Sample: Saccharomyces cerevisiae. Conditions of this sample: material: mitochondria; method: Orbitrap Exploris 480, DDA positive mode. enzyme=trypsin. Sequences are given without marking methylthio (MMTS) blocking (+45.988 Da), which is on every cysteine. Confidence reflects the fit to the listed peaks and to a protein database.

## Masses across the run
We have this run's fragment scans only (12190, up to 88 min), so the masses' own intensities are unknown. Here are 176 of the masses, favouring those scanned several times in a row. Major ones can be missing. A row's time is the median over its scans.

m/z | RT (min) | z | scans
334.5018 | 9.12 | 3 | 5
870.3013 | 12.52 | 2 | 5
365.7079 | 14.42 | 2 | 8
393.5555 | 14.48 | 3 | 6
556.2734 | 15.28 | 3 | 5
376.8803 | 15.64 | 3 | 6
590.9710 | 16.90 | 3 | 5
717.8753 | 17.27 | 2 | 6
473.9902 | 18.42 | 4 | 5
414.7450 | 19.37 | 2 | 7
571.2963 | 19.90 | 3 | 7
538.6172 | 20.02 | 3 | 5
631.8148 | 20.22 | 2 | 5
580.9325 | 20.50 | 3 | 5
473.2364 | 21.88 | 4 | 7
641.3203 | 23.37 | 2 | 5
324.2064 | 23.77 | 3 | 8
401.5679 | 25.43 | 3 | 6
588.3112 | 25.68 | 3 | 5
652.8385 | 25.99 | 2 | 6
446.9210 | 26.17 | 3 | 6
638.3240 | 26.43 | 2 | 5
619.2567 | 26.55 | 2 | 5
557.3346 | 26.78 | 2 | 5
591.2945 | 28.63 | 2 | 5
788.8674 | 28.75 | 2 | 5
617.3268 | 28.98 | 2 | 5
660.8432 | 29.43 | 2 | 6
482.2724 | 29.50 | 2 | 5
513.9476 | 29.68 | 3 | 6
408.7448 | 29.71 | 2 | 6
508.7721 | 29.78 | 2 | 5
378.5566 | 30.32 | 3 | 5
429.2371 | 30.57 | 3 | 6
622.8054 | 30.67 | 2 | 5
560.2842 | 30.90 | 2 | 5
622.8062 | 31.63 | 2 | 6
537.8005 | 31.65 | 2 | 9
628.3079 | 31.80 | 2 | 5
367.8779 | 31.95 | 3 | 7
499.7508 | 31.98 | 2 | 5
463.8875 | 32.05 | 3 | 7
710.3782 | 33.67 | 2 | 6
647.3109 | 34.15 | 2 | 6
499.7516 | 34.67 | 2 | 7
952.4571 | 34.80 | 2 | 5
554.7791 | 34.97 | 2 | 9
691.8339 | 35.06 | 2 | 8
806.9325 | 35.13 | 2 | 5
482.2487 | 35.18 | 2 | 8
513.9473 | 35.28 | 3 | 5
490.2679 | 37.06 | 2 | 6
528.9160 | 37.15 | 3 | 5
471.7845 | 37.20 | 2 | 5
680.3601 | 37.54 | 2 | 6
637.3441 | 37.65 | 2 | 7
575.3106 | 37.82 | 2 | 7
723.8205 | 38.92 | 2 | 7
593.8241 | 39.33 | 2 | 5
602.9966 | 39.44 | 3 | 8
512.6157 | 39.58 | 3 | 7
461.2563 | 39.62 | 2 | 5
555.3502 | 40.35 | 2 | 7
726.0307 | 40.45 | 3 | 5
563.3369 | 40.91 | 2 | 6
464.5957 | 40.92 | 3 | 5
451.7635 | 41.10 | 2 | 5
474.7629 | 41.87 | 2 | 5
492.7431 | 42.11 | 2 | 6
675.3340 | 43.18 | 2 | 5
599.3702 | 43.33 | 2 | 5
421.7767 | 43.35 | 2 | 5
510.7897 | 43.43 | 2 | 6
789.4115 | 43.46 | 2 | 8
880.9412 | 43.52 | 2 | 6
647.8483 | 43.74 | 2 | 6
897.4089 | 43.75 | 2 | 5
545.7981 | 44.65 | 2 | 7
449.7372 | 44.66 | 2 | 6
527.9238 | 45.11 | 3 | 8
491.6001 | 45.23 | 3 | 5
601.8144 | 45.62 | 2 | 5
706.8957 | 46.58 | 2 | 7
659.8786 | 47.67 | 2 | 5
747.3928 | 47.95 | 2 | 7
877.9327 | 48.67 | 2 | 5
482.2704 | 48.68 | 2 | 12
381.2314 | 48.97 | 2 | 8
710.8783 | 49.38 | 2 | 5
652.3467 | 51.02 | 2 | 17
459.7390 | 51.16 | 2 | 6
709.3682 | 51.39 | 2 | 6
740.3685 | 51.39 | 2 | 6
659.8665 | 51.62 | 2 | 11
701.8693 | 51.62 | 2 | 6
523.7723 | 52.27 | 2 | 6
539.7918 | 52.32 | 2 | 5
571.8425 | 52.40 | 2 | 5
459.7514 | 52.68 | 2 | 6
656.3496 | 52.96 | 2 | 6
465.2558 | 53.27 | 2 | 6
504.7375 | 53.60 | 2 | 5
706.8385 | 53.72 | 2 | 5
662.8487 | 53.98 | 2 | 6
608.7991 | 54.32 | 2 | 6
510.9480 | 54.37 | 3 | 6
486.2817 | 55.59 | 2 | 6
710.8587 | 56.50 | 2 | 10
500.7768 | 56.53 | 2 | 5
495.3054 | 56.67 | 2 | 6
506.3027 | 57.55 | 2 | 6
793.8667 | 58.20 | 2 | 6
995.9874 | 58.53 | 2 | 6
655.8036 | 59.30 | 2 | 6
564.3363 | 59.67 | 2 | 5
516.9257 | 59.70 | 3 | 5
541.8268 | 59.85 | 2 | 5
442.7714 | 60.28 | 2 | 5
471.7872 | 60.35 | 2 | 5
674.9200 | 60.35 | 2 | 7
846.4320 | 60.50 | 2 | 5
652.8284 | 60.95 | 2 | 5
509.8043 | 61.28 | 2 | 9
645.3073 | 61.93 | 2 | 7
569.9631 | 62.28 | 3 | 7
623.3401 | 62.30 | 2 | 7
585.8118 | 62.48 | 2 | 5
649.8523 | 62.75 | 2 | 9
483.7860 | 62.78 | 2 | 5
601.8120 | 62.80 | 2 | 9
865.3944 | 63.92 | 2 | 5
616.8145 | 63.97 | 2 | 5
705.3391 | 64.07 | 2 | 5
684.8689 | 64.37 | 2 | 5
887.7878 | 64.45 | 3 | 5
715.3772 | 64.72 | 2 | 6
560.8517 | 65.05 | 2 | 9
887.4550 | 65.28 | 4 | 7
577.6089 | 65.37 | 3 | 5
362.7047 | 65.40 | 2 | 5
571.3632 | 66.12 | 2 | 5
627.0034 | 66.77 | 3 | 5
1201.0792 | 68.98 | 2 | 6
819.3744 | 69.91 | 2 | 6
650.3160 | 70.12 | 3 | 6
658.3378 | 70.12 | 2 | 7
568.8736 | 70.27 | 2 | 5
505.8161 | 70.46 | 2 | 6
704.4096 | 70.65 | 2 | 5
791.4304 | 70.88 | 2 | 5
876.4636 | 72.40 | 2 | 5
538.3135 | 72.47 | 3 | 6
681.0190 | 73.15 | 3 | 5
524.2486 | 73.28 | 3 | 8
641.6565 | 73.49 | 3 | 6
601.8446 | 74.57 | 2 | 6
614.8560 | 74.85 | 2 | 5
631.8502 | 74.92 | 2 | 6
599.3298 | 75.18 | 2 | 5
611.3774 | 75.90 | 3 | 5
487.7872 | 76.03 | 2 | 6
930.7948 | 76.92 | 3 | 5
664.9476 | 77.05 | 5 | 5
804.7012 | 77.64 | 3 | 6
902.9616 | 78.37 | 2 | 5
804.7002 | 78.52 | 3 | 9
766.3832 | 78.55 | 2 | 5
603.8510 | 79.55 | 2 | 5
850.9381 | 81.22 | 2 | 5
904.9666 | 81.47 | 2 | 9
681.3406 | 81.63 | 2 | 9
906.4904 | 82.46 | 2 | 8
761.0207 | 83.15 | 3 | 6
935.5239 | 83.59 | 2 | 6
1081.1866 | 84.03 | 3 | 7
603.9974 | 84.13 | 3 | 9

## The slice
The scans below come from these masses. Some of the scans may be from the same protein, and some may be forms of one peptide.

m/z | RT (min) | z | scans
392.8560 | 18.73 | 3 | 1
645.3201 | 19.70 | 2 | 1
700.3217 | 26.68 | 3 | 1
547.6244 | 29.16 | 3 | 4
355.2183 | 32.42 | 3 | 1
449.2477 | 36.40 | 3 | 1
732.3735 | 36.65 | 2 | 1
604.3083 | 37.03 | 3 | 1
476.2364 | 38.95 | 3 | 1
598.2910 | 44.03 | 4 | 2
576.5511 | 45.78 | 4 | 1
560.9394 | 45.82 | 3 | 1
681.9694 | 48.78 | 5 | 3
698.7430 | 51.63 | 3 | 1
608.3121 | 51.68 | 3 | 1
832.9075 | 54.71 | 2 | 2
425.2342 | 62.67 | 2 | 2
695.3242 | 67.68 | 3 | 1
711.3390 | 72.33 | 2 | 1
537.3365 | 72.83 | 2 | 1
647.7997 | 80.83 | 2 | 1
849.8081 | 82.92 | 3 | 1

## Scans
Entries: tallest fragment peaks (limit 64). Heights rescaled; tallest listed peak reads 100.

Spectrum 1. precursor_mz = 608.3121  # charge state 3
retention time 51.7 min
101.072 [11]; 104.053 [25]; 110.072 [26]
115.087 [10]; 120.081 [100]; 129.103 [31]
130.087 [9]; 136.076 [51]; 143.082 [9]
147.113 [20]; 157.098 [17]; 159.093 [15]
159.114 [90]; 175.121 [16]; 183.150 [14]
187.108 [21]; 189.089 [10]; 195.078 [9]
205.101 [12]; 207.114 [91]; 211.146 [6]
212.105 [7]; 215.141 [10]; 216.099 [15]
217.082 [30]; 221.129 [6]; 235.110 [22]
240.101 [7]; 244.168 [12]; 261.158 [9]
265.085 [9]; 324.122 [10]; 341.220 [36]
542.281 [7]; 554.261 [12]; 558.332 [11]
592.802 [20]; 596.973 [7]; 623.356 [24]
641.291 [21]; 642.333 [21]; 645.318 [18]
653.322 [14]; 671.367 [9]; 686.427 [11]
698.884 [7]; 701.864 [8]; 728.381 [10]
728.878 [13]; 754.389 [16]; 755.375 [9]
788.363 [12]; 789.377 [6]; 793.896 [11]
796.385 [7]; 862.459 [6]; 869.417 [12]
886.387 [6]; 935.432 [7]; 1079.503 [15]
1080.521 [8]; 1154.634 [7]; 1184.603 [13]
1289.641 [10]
Candidates:
1. NPSQIVTTLDHDIQNK (0.99)
Marked peaks: 101.072 imm(Q); 110.072 imm(H); 129.103 y1-H2O+; 130.087 y1-NH3+; 147.113 y1+; 195.078 b2-NH3+; 212.105 b2+; 261.158 y2+; 542.281 y9++; 592.802 y10++; 642.333 y11++; 698.884 y12++; 754.389 y6+; 869.417 y7+; 1184.603 y10+

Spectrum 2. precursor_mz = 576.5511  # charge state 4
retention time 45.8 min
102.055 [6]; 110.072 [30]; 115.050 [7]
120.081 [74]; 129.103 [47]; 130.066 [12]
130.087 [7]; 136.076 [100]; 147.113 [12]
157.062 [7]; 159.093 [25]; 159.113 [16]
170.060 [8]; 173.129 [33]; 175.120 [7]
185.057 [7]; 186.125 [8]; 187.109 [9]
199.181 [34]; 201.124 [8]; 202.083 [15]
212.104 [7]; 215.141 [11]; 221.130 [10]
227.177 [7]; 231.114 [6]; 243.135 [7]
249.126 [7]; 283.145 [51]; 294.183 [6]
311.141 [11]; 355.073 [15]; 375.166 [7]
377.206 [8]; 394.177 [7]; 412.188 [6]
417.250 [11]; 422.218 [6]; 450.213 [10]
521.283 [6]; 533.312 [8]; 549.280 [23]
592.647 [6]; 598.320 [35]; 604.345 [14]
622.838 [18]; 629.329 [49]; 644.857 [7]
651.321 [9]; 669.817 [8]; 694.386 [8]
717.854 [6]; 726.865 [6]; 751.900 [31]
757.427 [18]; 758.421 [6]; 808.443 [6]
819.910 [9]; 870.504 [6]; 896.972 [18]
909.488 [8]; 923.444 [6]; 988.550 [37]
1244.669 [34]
Candidates:
1. YFTVPTNHVPNYIKPDLER (0.99)
Marked peaks: 102.055 imm(E); 110.072 imm(H); 120.081 imm(F); 136.076 imm(Y); 173.129 internal-TV-CO; 175.120 y1+; 201.124 internal-TV; 212.104 internal-PN; 215.141 internal-LE-CO; 221.130 internal-FT-CO; 231.114 internal-FT-H2O; 243.135 internal-LE; 249.126 internal-FT; 283.145 a2+; 311.141 b2+; 375.166 internal-PNY; 394.177 b3-H2O+; 412.188 b3+; 417.250 y3+; 450.213 internal-PTNH; 549.280 internal-PTNHV; 598.320 y15+++; 622.838 y10++; 629.329 y5+; 757.427 y6+; 870.504 y7+; 896.972 y15++; 1244.669 y10+

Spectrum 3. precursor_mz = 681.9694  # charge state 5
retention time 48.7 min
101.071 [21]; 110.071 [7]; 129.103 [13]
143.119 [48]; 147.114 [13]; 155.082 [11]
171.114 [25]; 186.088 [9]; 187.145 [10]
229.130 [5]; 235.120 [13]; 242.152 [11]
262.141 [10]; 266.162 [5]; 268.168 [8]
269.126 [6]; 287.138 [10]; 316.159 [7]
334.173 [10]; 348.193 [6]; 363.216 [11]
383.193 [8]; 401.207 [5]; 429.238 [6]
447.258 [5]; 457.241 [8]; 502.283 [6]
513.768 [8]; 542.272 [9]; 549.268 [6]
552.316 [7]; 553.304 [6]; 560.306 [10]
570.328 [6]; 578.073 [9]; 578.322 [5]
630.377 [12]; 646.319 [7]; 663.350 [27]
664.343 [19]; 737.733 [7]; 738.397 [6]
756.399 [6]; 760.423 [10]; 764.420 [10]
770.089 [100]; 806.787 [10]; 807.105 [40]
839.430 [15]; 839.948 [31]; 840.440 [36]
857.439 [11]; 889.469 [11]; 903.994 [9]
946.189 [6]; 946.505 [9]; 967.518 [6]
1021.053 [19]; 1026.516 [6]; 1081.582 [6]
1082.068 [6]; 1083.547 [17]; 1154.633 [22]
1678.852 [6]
Candidates:
1. AVANTIADTLQPGLPHKPLASNIGHESIANLDK (0.99)
Marked peaks: 101.071 imm(Q); 110.071 imm(H); 129.103 y1-H2O+; 143.119 a2+; 147.114 y1+; 155.082 internal-PG; 171.114 b2+; 186.088 internal-AN; 235.120 internal-PH; 242.152 b3+; 262.141 y2+; 266.162 internal-HK; 268.168 internal-PGL; 269.126 internal-ANT-H2O; 287.138 internal-ANT; 363.216 internal-PHK; 401.207 internal-TIAD; 457.241 b5+; 502.283 internal-PGLPH; 513.768 y9++; 542.272 y10++; 552.316 b6-H2O+; 553.304 b6-NH3+; 560.306 y5+; 570.328 b6+; 630.377 internal-PGLPHK; 737.733 y21+++; 756.399 b8+; 760.423 y7+; 770.089 y22+++; 839.430 b9-H2O+; 839.948 y16++; 857.439 b9+; 889.469 y8+; 903.994 y17++; 946.189 y27+++; 1021.053 y19++; 1026.516 y9+; 1083.547 y10+; 1154.633 y22++

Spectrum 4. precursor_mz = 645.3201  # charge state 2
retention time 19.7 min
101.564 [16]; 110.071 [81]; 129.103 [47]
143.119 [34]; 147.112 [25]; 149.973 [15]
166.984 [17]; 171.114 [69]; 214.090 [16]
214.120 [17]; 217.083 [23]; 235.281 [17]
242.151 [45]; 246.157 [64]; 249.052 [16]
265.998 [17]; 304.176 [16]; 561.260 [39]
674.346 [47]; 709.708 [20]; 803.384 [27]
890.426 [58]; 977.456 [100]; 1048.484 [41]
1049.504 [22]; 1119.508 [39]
Candidates:
1. VAAASSEIEADAR (0.99)
Marked peaks: 143.119 a2+; 171.114 b2+; 214.120 internal-AAA; 217.083 internal-SE; 242.151 b3+; 246.157 y2+; 561.260 y5+; 674.346 y6+; 803.384 y7+; 890.426 y8+; 977.456 y9+; 1048.484 y10+; 1119.508 y11+

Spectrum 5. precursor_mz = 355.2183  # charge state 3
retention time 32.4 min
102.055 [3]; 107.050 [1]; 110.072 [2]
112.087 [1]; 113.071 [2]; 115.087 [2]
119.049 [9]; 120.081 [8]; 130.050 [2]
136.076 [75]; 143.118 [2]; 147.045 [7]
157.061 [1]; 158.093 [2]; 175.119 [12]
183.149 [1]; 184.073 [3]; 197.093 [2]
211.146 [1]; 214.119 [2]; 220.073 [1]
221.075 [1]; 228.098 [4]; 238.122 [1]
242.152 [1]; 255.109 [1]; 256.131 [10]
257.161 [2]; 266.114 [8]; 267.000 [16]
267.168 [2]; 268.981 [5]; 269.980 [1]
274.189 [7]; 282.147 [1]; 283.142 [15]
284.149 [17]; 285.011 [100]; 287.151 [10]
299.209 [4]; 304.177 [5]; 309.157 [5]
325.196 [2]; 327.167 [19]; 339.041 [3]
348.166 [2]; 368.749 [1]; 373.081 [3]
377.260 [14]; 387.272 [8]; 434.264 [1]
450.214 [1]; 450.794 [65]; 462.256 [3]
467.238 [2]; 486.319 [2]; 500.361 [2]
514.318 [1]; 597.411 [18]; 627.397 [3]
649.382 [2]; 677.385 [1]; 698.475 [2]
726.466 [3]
Candidates:
1. YFRPIIVR (0.99)
Marked peaks: 112.087 imm(R-NH3); 120.081 imm(F); 136.076 imm(Y); 158.093 y1-NH3+; 175.119 y1+; 183.149 internal-PI-CO; 211.146 internal-PI; 257.161 y2-NH3+; 274.189 y2+; 283.142 a2+; 299.209 y5++; 304.177 internal-FR; 368.749 y6-NH3++; 377.260 y6++; 387.272 y3+; 450.214 b3-NH3+; 450.794 y7++; 467.238 b3+; 500.361 y4+; 514.318 internal-FRPI; 597.411 y5+; 649.382 a5+; 677.385 b5+

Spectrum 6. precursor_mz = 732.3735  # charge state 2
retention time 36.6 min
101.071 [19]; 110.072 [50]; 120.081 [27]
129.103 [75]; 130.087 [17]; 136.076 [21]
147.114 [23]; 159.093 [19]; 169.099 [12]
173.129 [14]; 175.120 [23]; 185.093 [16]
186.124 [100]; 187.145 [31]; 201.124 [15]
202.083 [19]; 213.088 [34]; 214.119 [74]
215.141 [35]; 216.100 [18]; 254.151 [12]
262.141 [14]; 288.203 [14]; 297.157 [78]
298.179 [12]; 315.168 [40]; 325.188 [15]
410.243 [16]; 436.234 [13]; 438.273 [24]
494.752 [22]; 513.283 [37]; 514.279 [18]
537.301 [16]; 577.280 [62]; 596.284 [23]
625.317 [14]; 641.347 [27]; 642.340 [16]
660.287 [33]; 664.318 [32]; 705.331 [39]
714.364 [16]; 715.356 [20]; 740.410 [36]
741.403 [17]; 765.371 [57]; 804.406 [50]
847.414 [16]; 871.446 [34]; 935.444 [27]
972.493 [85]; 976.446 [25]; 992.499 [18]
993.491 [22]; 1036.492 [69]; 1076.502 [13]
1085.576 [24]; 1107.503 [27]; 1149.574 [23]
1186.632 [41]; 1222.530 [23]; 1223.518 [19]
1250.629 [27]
Candidates:
1. NVTITMVQPGTM[Oxidation]R (0.98)
Marked peaks: 101.071 imm(Q); 175.120 y1+; 186.124 a2+; 214.119 b2+; 297.157 b3-H2O+; 315.168 b3+; 325.188 internal-VQP; 410.243 b4-H2O+; 577.280 y5+; 705.331 y6+; 740.410 y7-CH4SO+; 741.403 b7-H2O+; 804.406 y7+; 871.446 y8-CH4SO+; 935.444 y8+; 972.493 y9-CH4SO+; 1036.492 y9+; 1085.576 y10-CH4SO+; 1149.574 y10+; 1186.632 y11-CH4SO+; 1250.629 y11+

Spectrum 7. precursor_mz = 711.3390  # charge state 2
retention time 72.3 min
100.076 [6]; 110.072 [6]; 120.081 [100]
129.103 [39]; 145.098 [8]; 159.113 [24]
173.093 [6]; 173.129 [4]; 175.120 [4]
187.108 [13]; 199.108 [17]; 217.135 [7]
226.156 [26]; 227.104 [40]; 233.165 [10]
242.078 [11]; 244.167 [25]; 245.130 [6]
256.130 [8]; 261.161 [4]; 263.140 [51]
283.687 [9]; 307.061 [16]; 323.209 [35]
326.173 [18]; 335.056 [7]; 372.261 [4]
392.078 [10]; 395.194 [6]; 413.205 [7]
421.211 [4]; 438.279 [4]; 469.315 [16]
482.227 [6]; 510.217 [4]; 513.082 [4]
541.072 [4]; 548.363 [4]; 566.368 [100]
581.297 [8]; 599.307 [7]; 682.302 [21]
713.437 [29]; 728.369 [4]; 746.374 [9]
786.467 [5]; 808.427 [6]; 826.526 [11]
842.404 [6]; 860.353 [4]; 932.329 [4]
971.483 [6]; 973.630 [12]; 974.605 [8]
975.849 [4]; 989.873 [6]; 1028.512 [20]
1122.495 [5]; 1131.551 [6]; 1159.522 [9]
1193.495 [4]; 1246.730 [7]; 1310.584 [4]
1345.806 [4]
Candidates:
1. SVIELEHYGMPF (0.60)
Marked peaks: 110.072 imm(H); 120.081 imm(F); 159.113 a2+; 187.108 b2+; 245.130 y2-H2O+; 263.140 y2+; 808.427 b7+; 971.483 b8+; 1028.512 b9+; 1122.495 y9+

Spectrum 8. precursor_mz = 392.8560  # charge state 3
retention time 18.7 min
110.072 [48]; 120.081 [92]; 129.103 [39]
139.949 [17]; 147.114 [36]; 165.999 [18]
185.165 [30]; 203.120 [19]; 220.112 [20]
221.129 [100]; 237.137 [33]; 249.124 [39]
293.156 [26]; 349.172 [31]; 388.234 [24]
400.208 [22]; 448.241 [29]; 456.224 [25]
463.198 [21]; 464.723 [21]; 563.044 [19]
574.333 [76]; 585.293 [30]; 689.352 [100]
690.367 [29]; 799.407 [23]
Candidates:
1. TFEDVHVSDK (0.99)
Marked peaks: 110.072 imm(H); 120.081 imm(F); 129.103 y1-H2O+; 147.114 y1+; 221.129 a2+; 237.137 internal-VH; 249.124 b2+; 293.156 y5++; 349.172 y3+; 400.208 y7++; 448.241 y4+; 464.723 y8++; 585.293 y5+; 799.407 y7+

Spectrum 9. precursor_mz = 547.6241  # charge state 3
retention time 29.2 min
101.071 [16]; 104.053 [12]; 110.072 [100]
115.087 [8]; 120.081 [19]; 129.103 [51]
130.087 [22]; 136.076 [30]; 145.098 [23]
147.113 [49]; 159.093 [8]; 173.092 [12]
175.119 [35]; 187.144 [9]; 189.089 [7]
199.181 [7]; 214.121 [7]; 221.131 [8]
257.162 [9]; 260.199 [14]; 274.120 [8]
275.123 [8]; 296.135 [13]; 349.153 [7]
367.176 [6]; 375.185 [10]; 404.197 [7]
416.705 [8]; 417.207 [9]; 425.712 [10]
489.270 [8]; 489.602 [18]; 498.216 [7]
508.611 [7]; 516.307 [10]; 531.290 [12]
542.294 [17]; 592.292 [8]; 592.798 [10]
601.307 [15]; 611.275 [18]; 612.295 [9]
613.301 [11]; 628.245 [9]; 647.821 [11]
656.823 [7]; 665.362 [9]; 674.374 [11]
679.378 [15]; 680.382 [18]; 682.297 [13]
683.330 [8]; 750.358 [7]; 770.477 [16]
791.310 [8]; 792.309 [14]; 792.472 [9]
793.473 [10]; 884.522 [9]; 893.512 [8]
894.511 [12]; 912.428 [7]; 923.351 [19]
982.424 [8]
Candidates:
1. TGHAMLHTLYGQALK (0.99)
Marked peaks: 101.071 imm(Q); 104.053 imm(M); 110.072 imm(H); 129.103 y1-H2O+; 130.087 y1-NH3+; 136.076 imm(Y); 147.113 y1+; 260.199 y2+; 296.135 b3+; 349.153 internal-YGQ; 367.176 b4+; 498.216 b5+; 516.307 y5+; 679.378 y6+; 792.472 y7+; 893.512 y8+

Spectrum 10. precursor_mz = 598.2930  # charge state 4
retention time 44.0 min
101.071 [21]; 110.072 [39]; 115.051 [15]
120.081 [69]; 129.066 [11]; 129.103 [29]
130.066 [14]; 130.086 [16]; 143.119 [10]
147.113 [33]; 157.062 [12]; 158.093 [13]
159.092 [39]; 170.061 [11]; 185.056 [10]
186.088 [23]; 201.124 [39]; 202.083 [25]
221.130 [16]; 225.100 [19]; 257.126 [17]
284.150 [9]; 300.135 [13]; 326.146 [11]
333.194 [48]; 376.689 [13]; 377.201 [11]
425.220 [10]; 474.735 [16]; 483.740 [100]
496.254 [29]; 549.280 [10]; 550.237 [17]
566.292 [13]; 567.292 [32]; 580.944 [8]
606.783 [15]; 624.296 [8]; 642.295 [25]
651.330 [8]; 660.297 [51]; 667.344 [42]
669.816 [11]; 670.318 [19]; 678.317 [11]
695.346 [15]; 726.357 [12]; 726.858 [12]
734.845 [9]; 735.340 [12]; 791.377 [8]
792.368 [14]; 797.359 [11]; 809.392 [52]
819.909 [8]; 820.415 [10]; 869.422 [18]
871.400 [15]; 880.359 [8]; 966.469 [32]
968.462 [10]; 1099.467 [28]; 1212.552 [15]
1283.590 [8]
Candidates:
1. SHTVAAQGGINAALGNMHPDDWK (0.90)
Marked peaks: 101.071 imm(Q); 110.072 imm(H); 115.051 internal-GG; 129.103 y1-H2O+; 130.086 y1-NH3+; 147.113 y1+; 158.093 internal-QG-CO; 159.092 imm(W); 186.088 internal-QG; 201.124 internal-TV; 225.100 b2+; 257.126 internal-AQG; 284.150 b6++; 326.146 b3+; 333.194 y2+; 376.689 b8++; 425.220 b4+; 496.254 b5+; 549.280 b6-H2O+; 550.237 y9++; 567.292 b6+; 606.783 y10++; 642.295 y11++; 660.297 y5+; 678.317 b7-NH3+; 695.346 b7+; 734.845 y13++; 735.340 b8-NH3+; 791.377 y14++; 792.368 b9-NH3+; 797.359 y6+; 809.392 b9+; 1099.467 y9+; 1212.552 y10+; 1283.590 y11+

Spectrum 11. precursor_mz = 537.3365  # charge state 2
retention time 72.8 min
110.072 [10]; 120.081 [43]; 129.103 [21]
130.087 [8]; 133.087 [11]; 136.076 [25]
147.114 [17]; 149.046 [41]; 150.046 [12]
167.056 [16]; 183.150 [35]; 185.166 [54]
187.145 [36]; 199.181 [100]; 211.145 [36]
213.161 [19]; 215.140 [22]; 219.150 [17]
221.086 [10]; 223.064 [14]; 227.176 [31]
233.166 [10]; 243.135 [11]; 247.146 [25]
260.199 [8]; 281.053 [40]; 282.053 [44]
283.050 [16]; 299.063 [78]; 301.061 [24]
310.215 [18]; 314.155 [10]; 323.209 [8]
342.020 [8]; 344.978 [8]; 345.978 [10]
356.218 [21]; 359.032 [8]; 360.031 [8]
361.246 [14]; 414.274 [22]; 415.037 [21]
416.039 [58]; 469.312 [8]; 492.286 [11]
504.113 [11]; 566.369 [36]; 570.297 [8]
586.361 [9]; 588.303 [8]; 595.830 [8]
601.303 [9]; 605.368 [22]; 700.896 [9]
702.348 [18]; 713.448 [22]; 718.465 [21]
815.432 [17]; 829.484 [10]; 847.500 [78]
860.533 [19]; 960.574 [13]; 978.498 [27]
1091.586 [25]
Candidates:
1. LIEILMTIK (0.99)
Marked peaks: 129.103 y1-H2O+; 130.087 y1-NH3+; 147.114 y1+; 199.181 a2+; 227.176 b2+; 260.199 y2+; 356.218 b3+; 361.246 y3+; 492.286 y4+; 605.368 y5+; 718.465 y6+; 829.484 y7-H2O+; 847.500 y7+; 960.574 y8+
Likely also present: IVPLVLYLTHESTK (3+), giving 213.161 b2+; 310.215 b3+; 702.348 y6+; 815.432 y7+; 978.498 y8+

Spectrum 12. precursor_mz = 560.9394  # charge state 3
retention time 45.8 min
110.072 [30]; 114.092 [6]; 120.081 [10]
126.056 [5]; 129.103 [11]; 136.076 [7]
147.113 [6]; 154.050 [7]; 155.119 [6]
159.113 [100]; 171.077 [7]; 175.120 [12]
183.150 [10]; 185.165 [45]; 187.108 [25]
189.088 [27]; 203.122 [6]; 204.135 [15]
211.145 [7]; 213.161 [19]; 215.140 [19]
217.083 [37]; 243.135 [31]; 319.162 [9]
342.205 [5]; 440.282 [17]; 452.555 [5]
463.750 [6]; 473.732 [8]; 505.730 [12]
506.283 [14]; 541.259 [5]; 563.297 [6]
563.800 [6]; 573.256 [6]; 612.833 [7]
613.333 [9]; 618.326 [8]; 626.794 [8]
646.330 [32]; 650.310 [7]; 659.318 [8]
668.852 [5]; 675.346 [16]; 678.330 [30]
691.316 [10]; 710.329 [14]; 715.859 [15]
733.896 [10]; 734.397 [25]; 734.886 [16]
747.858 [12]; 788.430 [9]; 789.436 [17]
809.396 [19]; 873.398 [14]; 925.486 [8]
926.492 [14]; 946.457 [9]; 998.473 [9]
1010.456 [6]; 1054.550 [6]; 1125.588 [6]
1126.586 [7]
Candidates:
1. SVIELEHYGM[Oxidation]PFSR (0.99)
Marked peaks: 110.072 imm(H); 120.081 imm(F); 136.076 imm(Y); 159.113 a2+; 175.120 y1+; 187.108 b2+; 342.205 internal-VIE; 473.732 y8-CH4SO++; 505.730 y8++; 626.794 y10++; 646.330 y6-CH4SO+; 659.318 y11-CH4SO++; 691.316 y11++; 710.329 y6+; 715.859 y12-CH4SO++; 747.858 y12++; 809.396 y7-CH4SO+; 873.398 y7+; 946.457 y8-CH4SO+; 1010.456 y8+

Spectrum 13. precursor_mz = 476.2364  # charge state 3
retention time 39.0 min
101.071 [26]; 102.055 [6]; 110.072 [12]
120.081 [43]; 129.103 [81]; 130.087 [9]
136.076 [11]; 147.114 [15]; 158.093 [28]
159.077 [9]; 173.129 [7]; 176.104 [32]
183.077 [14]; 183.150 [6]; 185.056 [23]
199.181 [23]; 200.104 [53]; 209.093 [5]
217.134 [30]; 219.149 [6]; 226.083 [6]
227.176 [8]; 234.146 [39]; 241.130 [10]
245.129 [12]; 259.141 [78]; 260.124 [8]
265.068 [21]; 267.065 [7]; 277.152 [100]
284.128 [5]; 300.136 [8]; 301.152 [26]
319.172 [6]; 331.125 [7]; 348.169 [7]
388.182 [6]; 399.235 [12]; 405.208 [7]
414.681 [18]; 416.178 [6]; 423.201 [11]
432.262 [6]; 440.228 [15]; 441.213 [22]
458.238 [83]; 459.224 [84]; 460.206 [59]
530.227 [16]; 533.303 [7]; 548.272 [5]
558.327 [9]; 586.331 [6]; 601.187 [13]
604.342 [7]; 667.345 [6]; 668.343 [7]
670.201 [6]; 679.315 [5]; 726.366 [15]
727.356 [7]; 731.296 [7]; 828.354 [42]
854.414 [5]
Candidates:
1. LLQPFPSNPHCK (0.90)
Marked peaks: 101.071 imm(Q); 110.072 imm(H); 120.081 imm(F); 129.103 y1-H2O+; 130.087 y1-NH3+; 147.114 y1+; 199.181 a2+; 227.176 b2+; 414.681 y7++; 530.227 y4+; 731.296 y6+; 828.354 y7+

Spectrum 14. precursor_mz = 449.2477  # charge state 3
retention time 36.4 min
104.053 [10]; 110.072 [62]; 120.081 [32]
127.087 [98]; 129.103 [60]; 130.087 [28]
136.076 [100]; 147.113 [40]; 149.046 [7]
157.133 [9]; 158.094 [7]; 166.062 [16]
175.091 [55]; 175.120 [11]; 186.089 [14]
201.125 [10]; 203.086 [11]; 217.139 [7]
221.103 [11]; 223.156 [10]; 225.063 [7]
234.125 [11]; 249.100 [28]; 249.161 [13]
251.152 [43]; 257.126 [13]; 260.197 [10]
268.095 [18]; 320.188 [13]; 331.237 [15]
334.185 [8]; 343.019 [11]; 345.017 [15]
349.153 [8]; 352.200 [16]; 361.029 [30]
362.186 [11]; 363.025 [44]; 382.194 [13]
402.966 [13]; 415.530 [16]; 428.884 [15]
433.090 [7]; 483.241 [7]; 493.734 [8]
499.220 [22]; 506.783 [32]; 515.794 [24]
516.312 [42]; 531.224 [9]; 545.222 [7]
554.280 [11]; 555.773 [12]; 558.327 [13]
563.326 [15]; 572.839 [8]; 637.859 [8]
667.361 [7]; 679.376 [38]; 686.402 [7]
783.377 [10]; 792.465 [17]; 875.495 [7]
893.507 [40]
Relative to scan 9, the neutral mass is about 295.13 Da lighter. The peaks in common include scan 9's y1+, y2+, y5+, y6+, y7+ and y8+. Moved by the same mass: scan 9's b5+ to 203.086 (b2+ here).
Candidates:
1. AMLHTLYGQALK (0.99)
Marked peaks: 104.053 imm(M); 110.072 imm(H); 129.103 y1-H2O+; 130.087 y1-NH3+; 136.076 imm(Y); 147.113 y1+; 158.094 internal-GQ-CO; 175.091 a2+; 186.089 internal-GQ; 203.086 b2+; 223.156 internal-LH-CO; 251.152 internal-LH; 257.126 internal-GQA; 260.197 y2+; 331.237 y3+; 334.185 b6++; 349.153 internal-YGQ; 352.200 internal-LHT; 382.194 internal-MLH; 483.241 internal-MLHT; 506.783 y9-H2O++; 515.794 y9++; 516.312 y5+; 554.280 b5+; 563.326 y10-H2O++; 637.859 y11++; 667.361 b6+; 679.376 y6+; 792.465 y7+; 875.495 y8-H2O+; 893.507 y8+

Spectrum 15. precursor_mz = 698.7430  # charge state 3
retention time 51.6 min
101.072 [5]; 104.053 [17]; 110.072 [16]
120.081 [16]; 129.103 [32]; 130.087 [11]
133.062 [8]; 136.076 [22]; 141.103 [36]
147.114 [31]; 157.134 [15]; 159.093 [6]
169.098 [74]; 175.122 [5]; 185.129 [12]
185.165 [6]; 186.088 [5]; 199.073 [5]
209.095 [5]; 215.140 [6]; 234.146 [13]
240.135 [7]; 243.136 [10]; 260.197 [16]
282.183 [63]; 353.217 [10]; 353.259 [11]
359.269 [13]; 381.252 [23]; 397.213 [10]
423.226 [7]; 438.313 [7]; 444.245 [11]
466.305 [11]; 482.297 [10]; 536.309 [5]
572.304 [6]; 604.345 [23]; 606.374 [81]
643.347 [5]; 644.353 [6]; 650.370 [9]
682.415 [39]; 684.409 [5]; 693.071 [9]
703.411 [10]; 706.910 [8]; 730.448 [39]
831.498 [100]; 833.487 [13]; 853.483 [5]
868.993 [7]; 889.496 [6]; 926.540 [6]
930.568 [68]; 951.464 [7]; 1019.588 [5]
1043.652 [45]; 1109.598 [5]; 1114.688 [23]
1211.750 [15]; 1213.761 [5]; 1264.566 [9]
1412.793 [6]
Candidates:
1. NKDHILLQLSHLPPEVLK (0.90)
Marked peaks: 101.072 imm(Q); 110.072 imm(H); 129.103 y1-H2O+; 130.087 y1-NH3+; 147.114 y1+; 260.197 y2+; 359.269 y3+; 650.370 b11++; 682.415 y6+; 693.071 parent-NH3+++; 706.910 b12++; 926.540 y16++; 1019.588 y9+; 1412.793 b12+

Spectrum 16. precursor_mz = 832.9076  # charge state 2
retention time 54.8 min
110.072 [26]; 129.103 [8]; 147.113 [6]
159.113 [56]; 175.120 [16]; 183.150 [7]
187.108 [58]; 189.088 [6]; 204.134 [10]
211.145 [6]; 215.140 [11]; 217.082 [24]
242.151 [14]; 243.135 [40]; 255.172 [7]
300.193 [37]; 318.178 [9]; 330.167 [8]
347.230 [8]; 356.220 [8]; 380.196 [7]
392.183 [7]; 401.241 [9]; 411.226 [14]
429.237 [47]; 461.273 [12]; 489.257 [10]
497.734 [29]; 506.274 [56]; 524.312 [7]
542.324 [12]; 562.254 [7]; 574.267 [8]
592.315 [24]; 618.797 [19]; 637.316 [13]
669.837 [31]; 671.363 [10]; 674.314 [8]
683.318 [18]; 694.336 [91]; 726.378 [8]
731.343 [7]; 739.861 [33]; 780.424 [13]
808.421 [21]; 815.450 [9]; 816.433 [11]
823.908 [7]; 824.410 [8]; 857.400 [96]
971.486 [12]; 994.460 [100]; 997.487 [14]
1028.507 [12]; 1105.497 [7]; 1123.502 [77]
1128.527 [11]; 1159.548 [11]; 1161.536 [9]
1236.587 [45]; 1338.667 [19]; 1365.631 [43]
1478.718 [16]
Against scan 12, the neutral mass is about 16.00 Da lighter. The peaks in common include scan 12's b2+ and y1+. Shifted by that mass, divided by the ion's charge: that scan's y6+ to 694.336, y7+ to 857.400, y8+ to 994.460, y8++ to 497.734, y10++ to 618.797.
Candidates:
1. SVIELEHYGMPFSR (0.99)
Marked peaks: 110.072 imm(H); 159.113 a2+; 175.120 y1+; 187.108 b2+; 215.140 internal-IE-CO; 243.135 internal-IE; 300.193 b3+; 356.220 internal-IEL; 380.196 internal-LEH; 401.241 a4+; 411.226 b4-H2O+; 429.237 b4+; 497.734 y8++; 506.274 y4+; 524.312 b5-H2O+; 542.324 b5+; 562.254 y9++; 618.797 y10++; 637.316 y5+; 671.363 b6+; 674.314 y11-H2O++; 683.318 y11++; 694.336 y6+; 731.343 y12-NH3++; 739.861 y12++; 780.424 a7+; 808.421 b7+; 823.908 parent-H2O++; 824.410 parent-H2O++ 13C; 857.400 y7+; 971.486 b8+; 994.460 y8+; 1028.507 b9+; 1105.497 y9-H2O+; 1123.502 y9+; 1159.548 b10+; 1236.587 y10+; 1365.631 y11+; 1478.718 y12+

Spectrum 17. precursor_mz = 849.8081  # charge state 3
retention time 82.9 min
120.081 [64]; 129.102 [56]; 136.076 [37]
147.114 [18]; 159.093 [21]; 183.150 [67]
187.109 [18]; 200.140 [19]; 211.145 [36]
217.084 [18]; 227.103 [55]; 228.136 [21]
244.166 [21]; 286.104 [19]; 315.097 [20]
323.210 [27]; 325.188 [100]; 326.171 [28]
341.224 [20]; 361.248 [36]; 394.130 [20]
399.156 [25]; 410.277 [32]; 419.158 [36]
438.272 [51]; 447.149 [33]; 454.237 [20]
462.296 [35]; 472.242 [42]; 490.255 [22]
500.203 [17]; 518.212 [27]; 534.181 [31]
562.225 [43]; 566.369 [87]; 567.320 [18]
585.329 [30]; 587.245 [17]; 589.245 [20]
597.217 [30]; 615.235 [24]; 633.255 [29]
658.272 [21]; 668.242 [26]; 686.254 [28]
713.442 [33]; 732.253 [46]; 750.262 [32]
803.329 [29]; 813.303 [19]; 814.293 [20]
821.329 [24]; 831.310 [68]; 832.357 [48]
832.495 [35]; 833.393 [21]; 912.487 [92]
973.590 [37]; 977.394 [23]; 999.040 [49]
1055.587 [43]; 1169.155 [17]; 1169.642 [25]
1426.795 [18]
Candidates:
1. PLNIIGTALLDGTDKIPYYQTIK (0.90)
Marked peaks: 129.102 y1-H2O+; 136.076 imm(Y); 147.114 y1+; 183.150 a2+; 211.145 b2+; 325.188 b3+; 361.248 y3+; 410.277 a4+; 438.272 b4+; 912.487 y7+; 999.040 y18++; 1055.587 y19++; 1169.155 y21++

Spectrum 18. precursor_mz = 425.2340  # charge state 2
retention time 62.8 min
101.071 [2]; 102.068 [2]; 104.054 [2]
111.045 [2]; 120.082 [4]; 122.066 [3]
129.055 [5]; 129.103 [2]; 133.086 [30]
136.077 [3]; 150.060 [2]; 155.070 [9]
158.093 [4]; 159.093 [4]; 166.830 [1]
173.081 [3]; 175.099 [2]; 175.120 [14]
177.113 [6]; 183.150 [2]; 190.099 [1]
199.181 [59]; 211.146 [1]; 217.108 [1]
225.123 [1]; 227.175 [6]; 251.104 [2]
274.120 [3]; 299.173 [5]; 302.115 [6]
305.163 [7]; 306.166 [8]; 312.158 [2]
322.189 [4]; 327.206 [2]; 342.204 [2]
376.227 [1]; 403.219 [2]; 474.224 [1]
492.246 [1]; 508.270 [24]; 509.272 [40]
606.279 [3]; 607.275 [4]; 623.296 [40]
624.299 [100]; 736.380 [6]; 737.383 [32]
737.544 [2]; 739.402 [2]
Candidates:
1. IIDLCVK (0.85)
Marked peaks: 129.103 y1-H2O+; 199.181 a2+; 227.175 b2+; 342.204 b3+; 508.270 y4+; 606.279 y5-NH3+; 623.296 y5+; 736.380 y6+

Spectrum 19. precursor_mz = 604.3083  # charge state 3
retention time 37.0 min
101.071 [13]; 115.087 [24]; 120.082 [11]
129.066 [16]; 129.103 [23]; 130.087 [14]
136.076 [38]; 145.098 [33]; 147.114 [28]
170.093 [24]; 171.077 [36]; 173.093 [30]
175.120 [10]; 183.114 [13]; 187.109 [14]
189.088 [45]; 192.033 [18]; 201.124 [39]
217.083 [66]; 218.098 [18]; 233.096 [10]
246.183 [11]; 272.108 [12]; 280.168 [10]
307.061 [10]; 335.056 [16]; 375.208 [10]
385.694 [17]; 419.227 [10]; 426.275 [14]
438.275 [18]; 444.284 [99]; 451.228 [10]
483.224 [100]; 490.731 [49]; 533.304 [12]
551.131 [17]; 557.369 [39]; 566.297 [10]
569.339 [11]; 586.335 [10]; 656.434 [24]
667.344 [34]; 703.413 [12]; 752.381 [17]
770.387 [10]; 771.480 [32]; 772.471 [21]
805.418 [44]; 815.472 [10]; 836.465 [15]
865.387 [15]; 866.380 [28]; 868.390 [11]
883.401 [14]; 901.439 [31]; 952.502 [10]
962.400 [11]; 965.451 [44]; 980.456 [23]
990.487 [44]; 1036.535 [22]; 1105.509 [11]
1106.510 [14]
Candidates:
1. M[Oxidation]DATTPLLTVANSHPAR (0.65)
Marked peaks: 175.120 y1+; 533.304 y10++; 752.381 y7+; 952.502 y9+

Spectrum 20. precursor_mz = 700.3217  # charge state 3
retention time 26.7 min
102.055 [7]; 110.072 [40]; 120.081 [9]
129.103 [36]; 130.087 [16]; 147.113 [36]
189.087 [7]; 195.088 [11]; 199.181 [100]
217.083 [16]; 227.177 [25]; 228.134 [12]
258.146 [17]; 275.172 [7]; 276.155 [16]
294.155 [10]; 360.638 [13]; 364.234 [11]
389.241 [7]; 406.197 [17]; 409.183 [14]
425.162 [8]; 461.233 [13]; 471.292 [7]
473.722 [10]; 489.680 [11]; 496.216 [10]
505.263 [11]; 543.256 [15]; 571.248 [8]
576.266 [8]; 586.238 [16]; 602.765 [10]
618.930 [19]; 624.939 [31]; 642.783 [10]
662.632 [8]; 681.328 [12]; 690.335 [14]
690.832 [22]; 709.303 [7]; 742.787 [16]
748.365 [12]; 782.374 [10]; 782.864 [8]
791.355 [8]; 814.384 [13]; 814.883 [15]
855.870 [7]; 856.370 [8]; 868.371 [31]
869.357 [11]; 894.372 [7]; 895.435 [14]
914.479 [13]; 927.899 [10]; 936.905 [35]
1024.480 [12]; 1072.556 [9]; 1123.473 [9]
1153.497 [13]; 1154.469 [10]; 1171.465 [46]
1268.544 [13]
Candidates:
1. LIHSNEHDEEFTEEIEK (0.99)
Marked peaks: 102.055 imm(E); 110.072 imm(H); 120.081 imm(F); 129.103 y1-H2O+; 130.087 y1-NH3+; 147.113 y1+; 199.181 a2+; 227.177 b2+; 258.146 y2-H2O+; 276.155 y2+; 364.234 b3+; 389.241 y3+; 473.722 b8++; 602.765 b10++; 624.939 y15+++; 662.632 y16+++; 748.365 y6+; 791.355 b13++; 814.384 b7-NH3+; 855.870 b14++; 856.370 b14++ 13C; 868.371 y14++; 895.435 y7+; 927.899 y15-H2O++; 936.905 y15++; 1024.480 y8+; 1268.544 y10+

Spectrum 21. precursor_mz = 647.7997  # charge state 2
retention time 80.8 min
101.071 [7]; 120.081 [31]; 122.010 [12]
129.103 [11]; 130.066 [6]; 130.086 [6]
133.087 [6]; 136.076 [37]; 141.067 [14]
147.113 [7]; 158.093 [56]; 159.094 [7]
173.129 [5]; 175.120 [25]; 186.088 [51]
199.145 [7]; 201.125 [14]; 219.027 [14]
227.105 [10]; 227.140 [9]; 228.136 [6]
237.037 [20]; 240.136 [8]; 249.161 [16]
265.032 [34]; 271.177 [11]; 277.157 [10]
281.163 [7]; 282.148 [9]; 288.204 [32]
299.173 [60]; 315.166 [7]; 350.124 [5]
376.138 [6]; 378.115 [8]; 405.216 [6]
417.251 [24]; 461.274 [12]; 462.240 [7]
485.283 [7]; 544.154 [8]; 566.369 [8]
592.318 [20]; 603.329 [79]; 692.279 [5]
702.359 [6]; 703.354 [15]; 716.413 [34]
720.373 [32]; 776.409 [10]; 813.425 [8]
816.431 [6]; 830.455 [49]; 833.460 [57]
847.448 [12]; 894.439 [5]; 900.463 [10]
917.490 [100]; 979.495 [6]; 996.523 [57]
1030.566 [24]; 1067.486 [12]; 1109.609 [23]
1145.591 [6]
Candidates:
1. CDLSNLWEIR (0.99)
Marked peaks: 122.010 a1+; 158.093 y1-NH3+; 159.094 imm(W); 173.129 internal-LS-CO; 175.120 y1+; 201.125 internal-LS; 228.136 internal-NL; 237.037 a2+; 265.032 b2+; 271.177 y2-NH3+; 288.204 y2+; 315.166 internal-LSN; 350.124 a3+; 378.115 b3+; 417.251 y3+; 603.329 y4+; 692.279 b6+; 716.413 y5+; 813.425 y6-NH3+; 830.455 y6+; 900.463 y7-NH3+; 917.490 y7+; 1030.566 y8+; 1145.591 y9+

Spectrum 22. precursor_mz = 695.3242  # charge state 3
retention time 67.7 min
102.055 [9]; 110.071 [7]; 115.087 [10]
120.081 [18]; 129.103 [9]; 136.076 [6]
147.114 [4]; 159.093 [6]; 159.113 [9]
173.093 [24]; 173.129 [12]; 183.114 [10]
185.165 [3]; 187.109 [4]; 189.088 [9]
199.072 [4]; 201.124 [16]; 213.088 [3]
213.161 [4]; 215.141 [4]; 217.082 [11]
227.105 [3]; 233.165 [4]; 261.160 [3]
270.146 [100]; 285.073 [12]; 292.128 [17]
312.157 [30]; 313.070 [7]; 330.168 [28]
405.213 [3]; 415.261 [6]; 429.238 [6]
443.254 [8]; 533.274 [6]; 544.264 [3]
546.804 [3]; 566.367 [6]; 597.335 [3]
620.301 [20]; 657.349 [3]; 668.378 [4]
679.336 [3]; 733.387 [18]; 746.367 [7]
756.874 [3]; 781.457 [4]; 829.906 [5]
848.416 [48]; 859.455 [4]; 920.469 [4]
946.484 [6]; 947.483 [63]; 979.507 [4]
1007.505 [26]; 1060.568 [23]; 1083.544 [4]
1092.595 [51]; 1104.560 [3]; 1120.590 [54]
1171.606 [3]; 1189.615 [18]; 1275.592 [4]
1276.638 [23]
Candidates:
1. CYLFIDEAHSIGAMGPTGR (0.90)
Marked peaks: 102.055 imm(E); 110.071 imm(H); 120.081 imm(F); 136.076 imm(Y); 285.073 a2+; 313.070 b2+; 533.274 y11-H2O++; 746.367 y8+; 829.906 y16++; 859.455 y9+; 946.484 y10+; 1083.544 y11+

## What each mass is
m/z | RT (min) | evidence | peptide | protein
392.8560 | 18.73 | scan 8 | TFEDVHVSDK | YJL045W
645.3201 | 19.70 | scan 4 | VAAASSEIEADAR | LYS4
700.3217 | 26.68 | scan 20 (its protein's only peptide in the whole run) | LIHSNEHDEEFTEEIEK | YMR209C (rests on one peptide)
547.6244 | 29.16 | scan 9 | TGHAMLHTLYGQALK | YJL045W
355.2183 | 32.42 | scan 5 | YFRPIIVR | COQ11
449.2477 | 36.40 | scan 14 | AMLHTLYGQALK | YJL045W
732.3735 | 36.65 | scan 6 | NVTITMVQPGTM[Oxidation]R | PBR1
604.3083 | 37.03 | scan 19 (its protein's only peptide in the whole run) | M[Oxidation]DATTPLLTVANSHPAR (uncertain) | VCX1, if the peptide is right (rests on one peptide)
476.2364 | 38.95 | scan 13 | LLQPFPSNPHCK | MRPS35
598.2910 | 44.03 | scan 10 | SHTVAAQGGINAALGNMHPDDWK | YJL045W
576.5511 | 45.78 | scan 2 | YFTVPTNHVPNYIKPDLER | MRPS35
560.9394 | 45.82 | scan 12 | SVIELEHYGM[Oxidation]PFSR | YJL045W
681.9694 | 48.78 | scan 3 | AVANTIADTLQPGLPHKPLASNIGHESIANLDK | YJL045W
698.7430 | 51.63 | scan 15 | NKDHILLQLSHLPPEVLK | YJL045W
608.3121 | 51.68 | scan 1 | NPSQIVTTLDHDIQNK | LYS4
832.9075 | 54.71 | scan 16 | SVIELEHYGMPFSR | YJL045W
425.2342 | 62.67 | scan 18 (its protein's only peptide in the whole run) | IIDLCVK | BUD7 (rests on one peptide)
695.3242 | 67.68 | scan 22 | CYLFIDEAHSIGAMGPTGR | LCB2
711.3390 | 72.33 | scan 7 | SVIELEHYGMPF (uncertain) | YJL045W, if the peptide is right
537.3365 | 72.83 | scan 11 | LIEILMTIK | YKL162C
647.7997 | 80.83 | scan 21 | CDLSNLWEIR | PBR1
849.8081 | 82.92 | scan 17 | PLNIIGTALLDGTDKIPYYQTIK | PBR1

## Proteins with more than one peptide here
- Scans 1 and 4: 2 peptides of Homoaconitase, mitochondrial (LYS4, P49367). These scans cover residues 77-92 and 375-387 of its 693 residues.
- Scans 2 and 13: 2 peptides of Small ribosomal subunit protein mS45 (MRPS35, P53292). These scans cover residues 76-94 and 133-144 of its 345 residues.
- Scans 3, 8, 9, 10, 12, 14, 15 and 16: 7 peptides of Succinate dehydrogenase [ubiquinone] flavoprotein subunit 2, mitochondrial (YJL045W, P47052). These scans cover residues 83-105, 134-147, 181-195, 345-362, 453-485 and 532-541 of its 634 residues. Scan 7 may belong here too.
- Scans 6, 17 and 21: 3 peptides of Uncharacterized oxidoreductase YNL181W (PBR1, P53878). These scans cover residues 2-24, 113-122 and 268-280 of its 407 residues.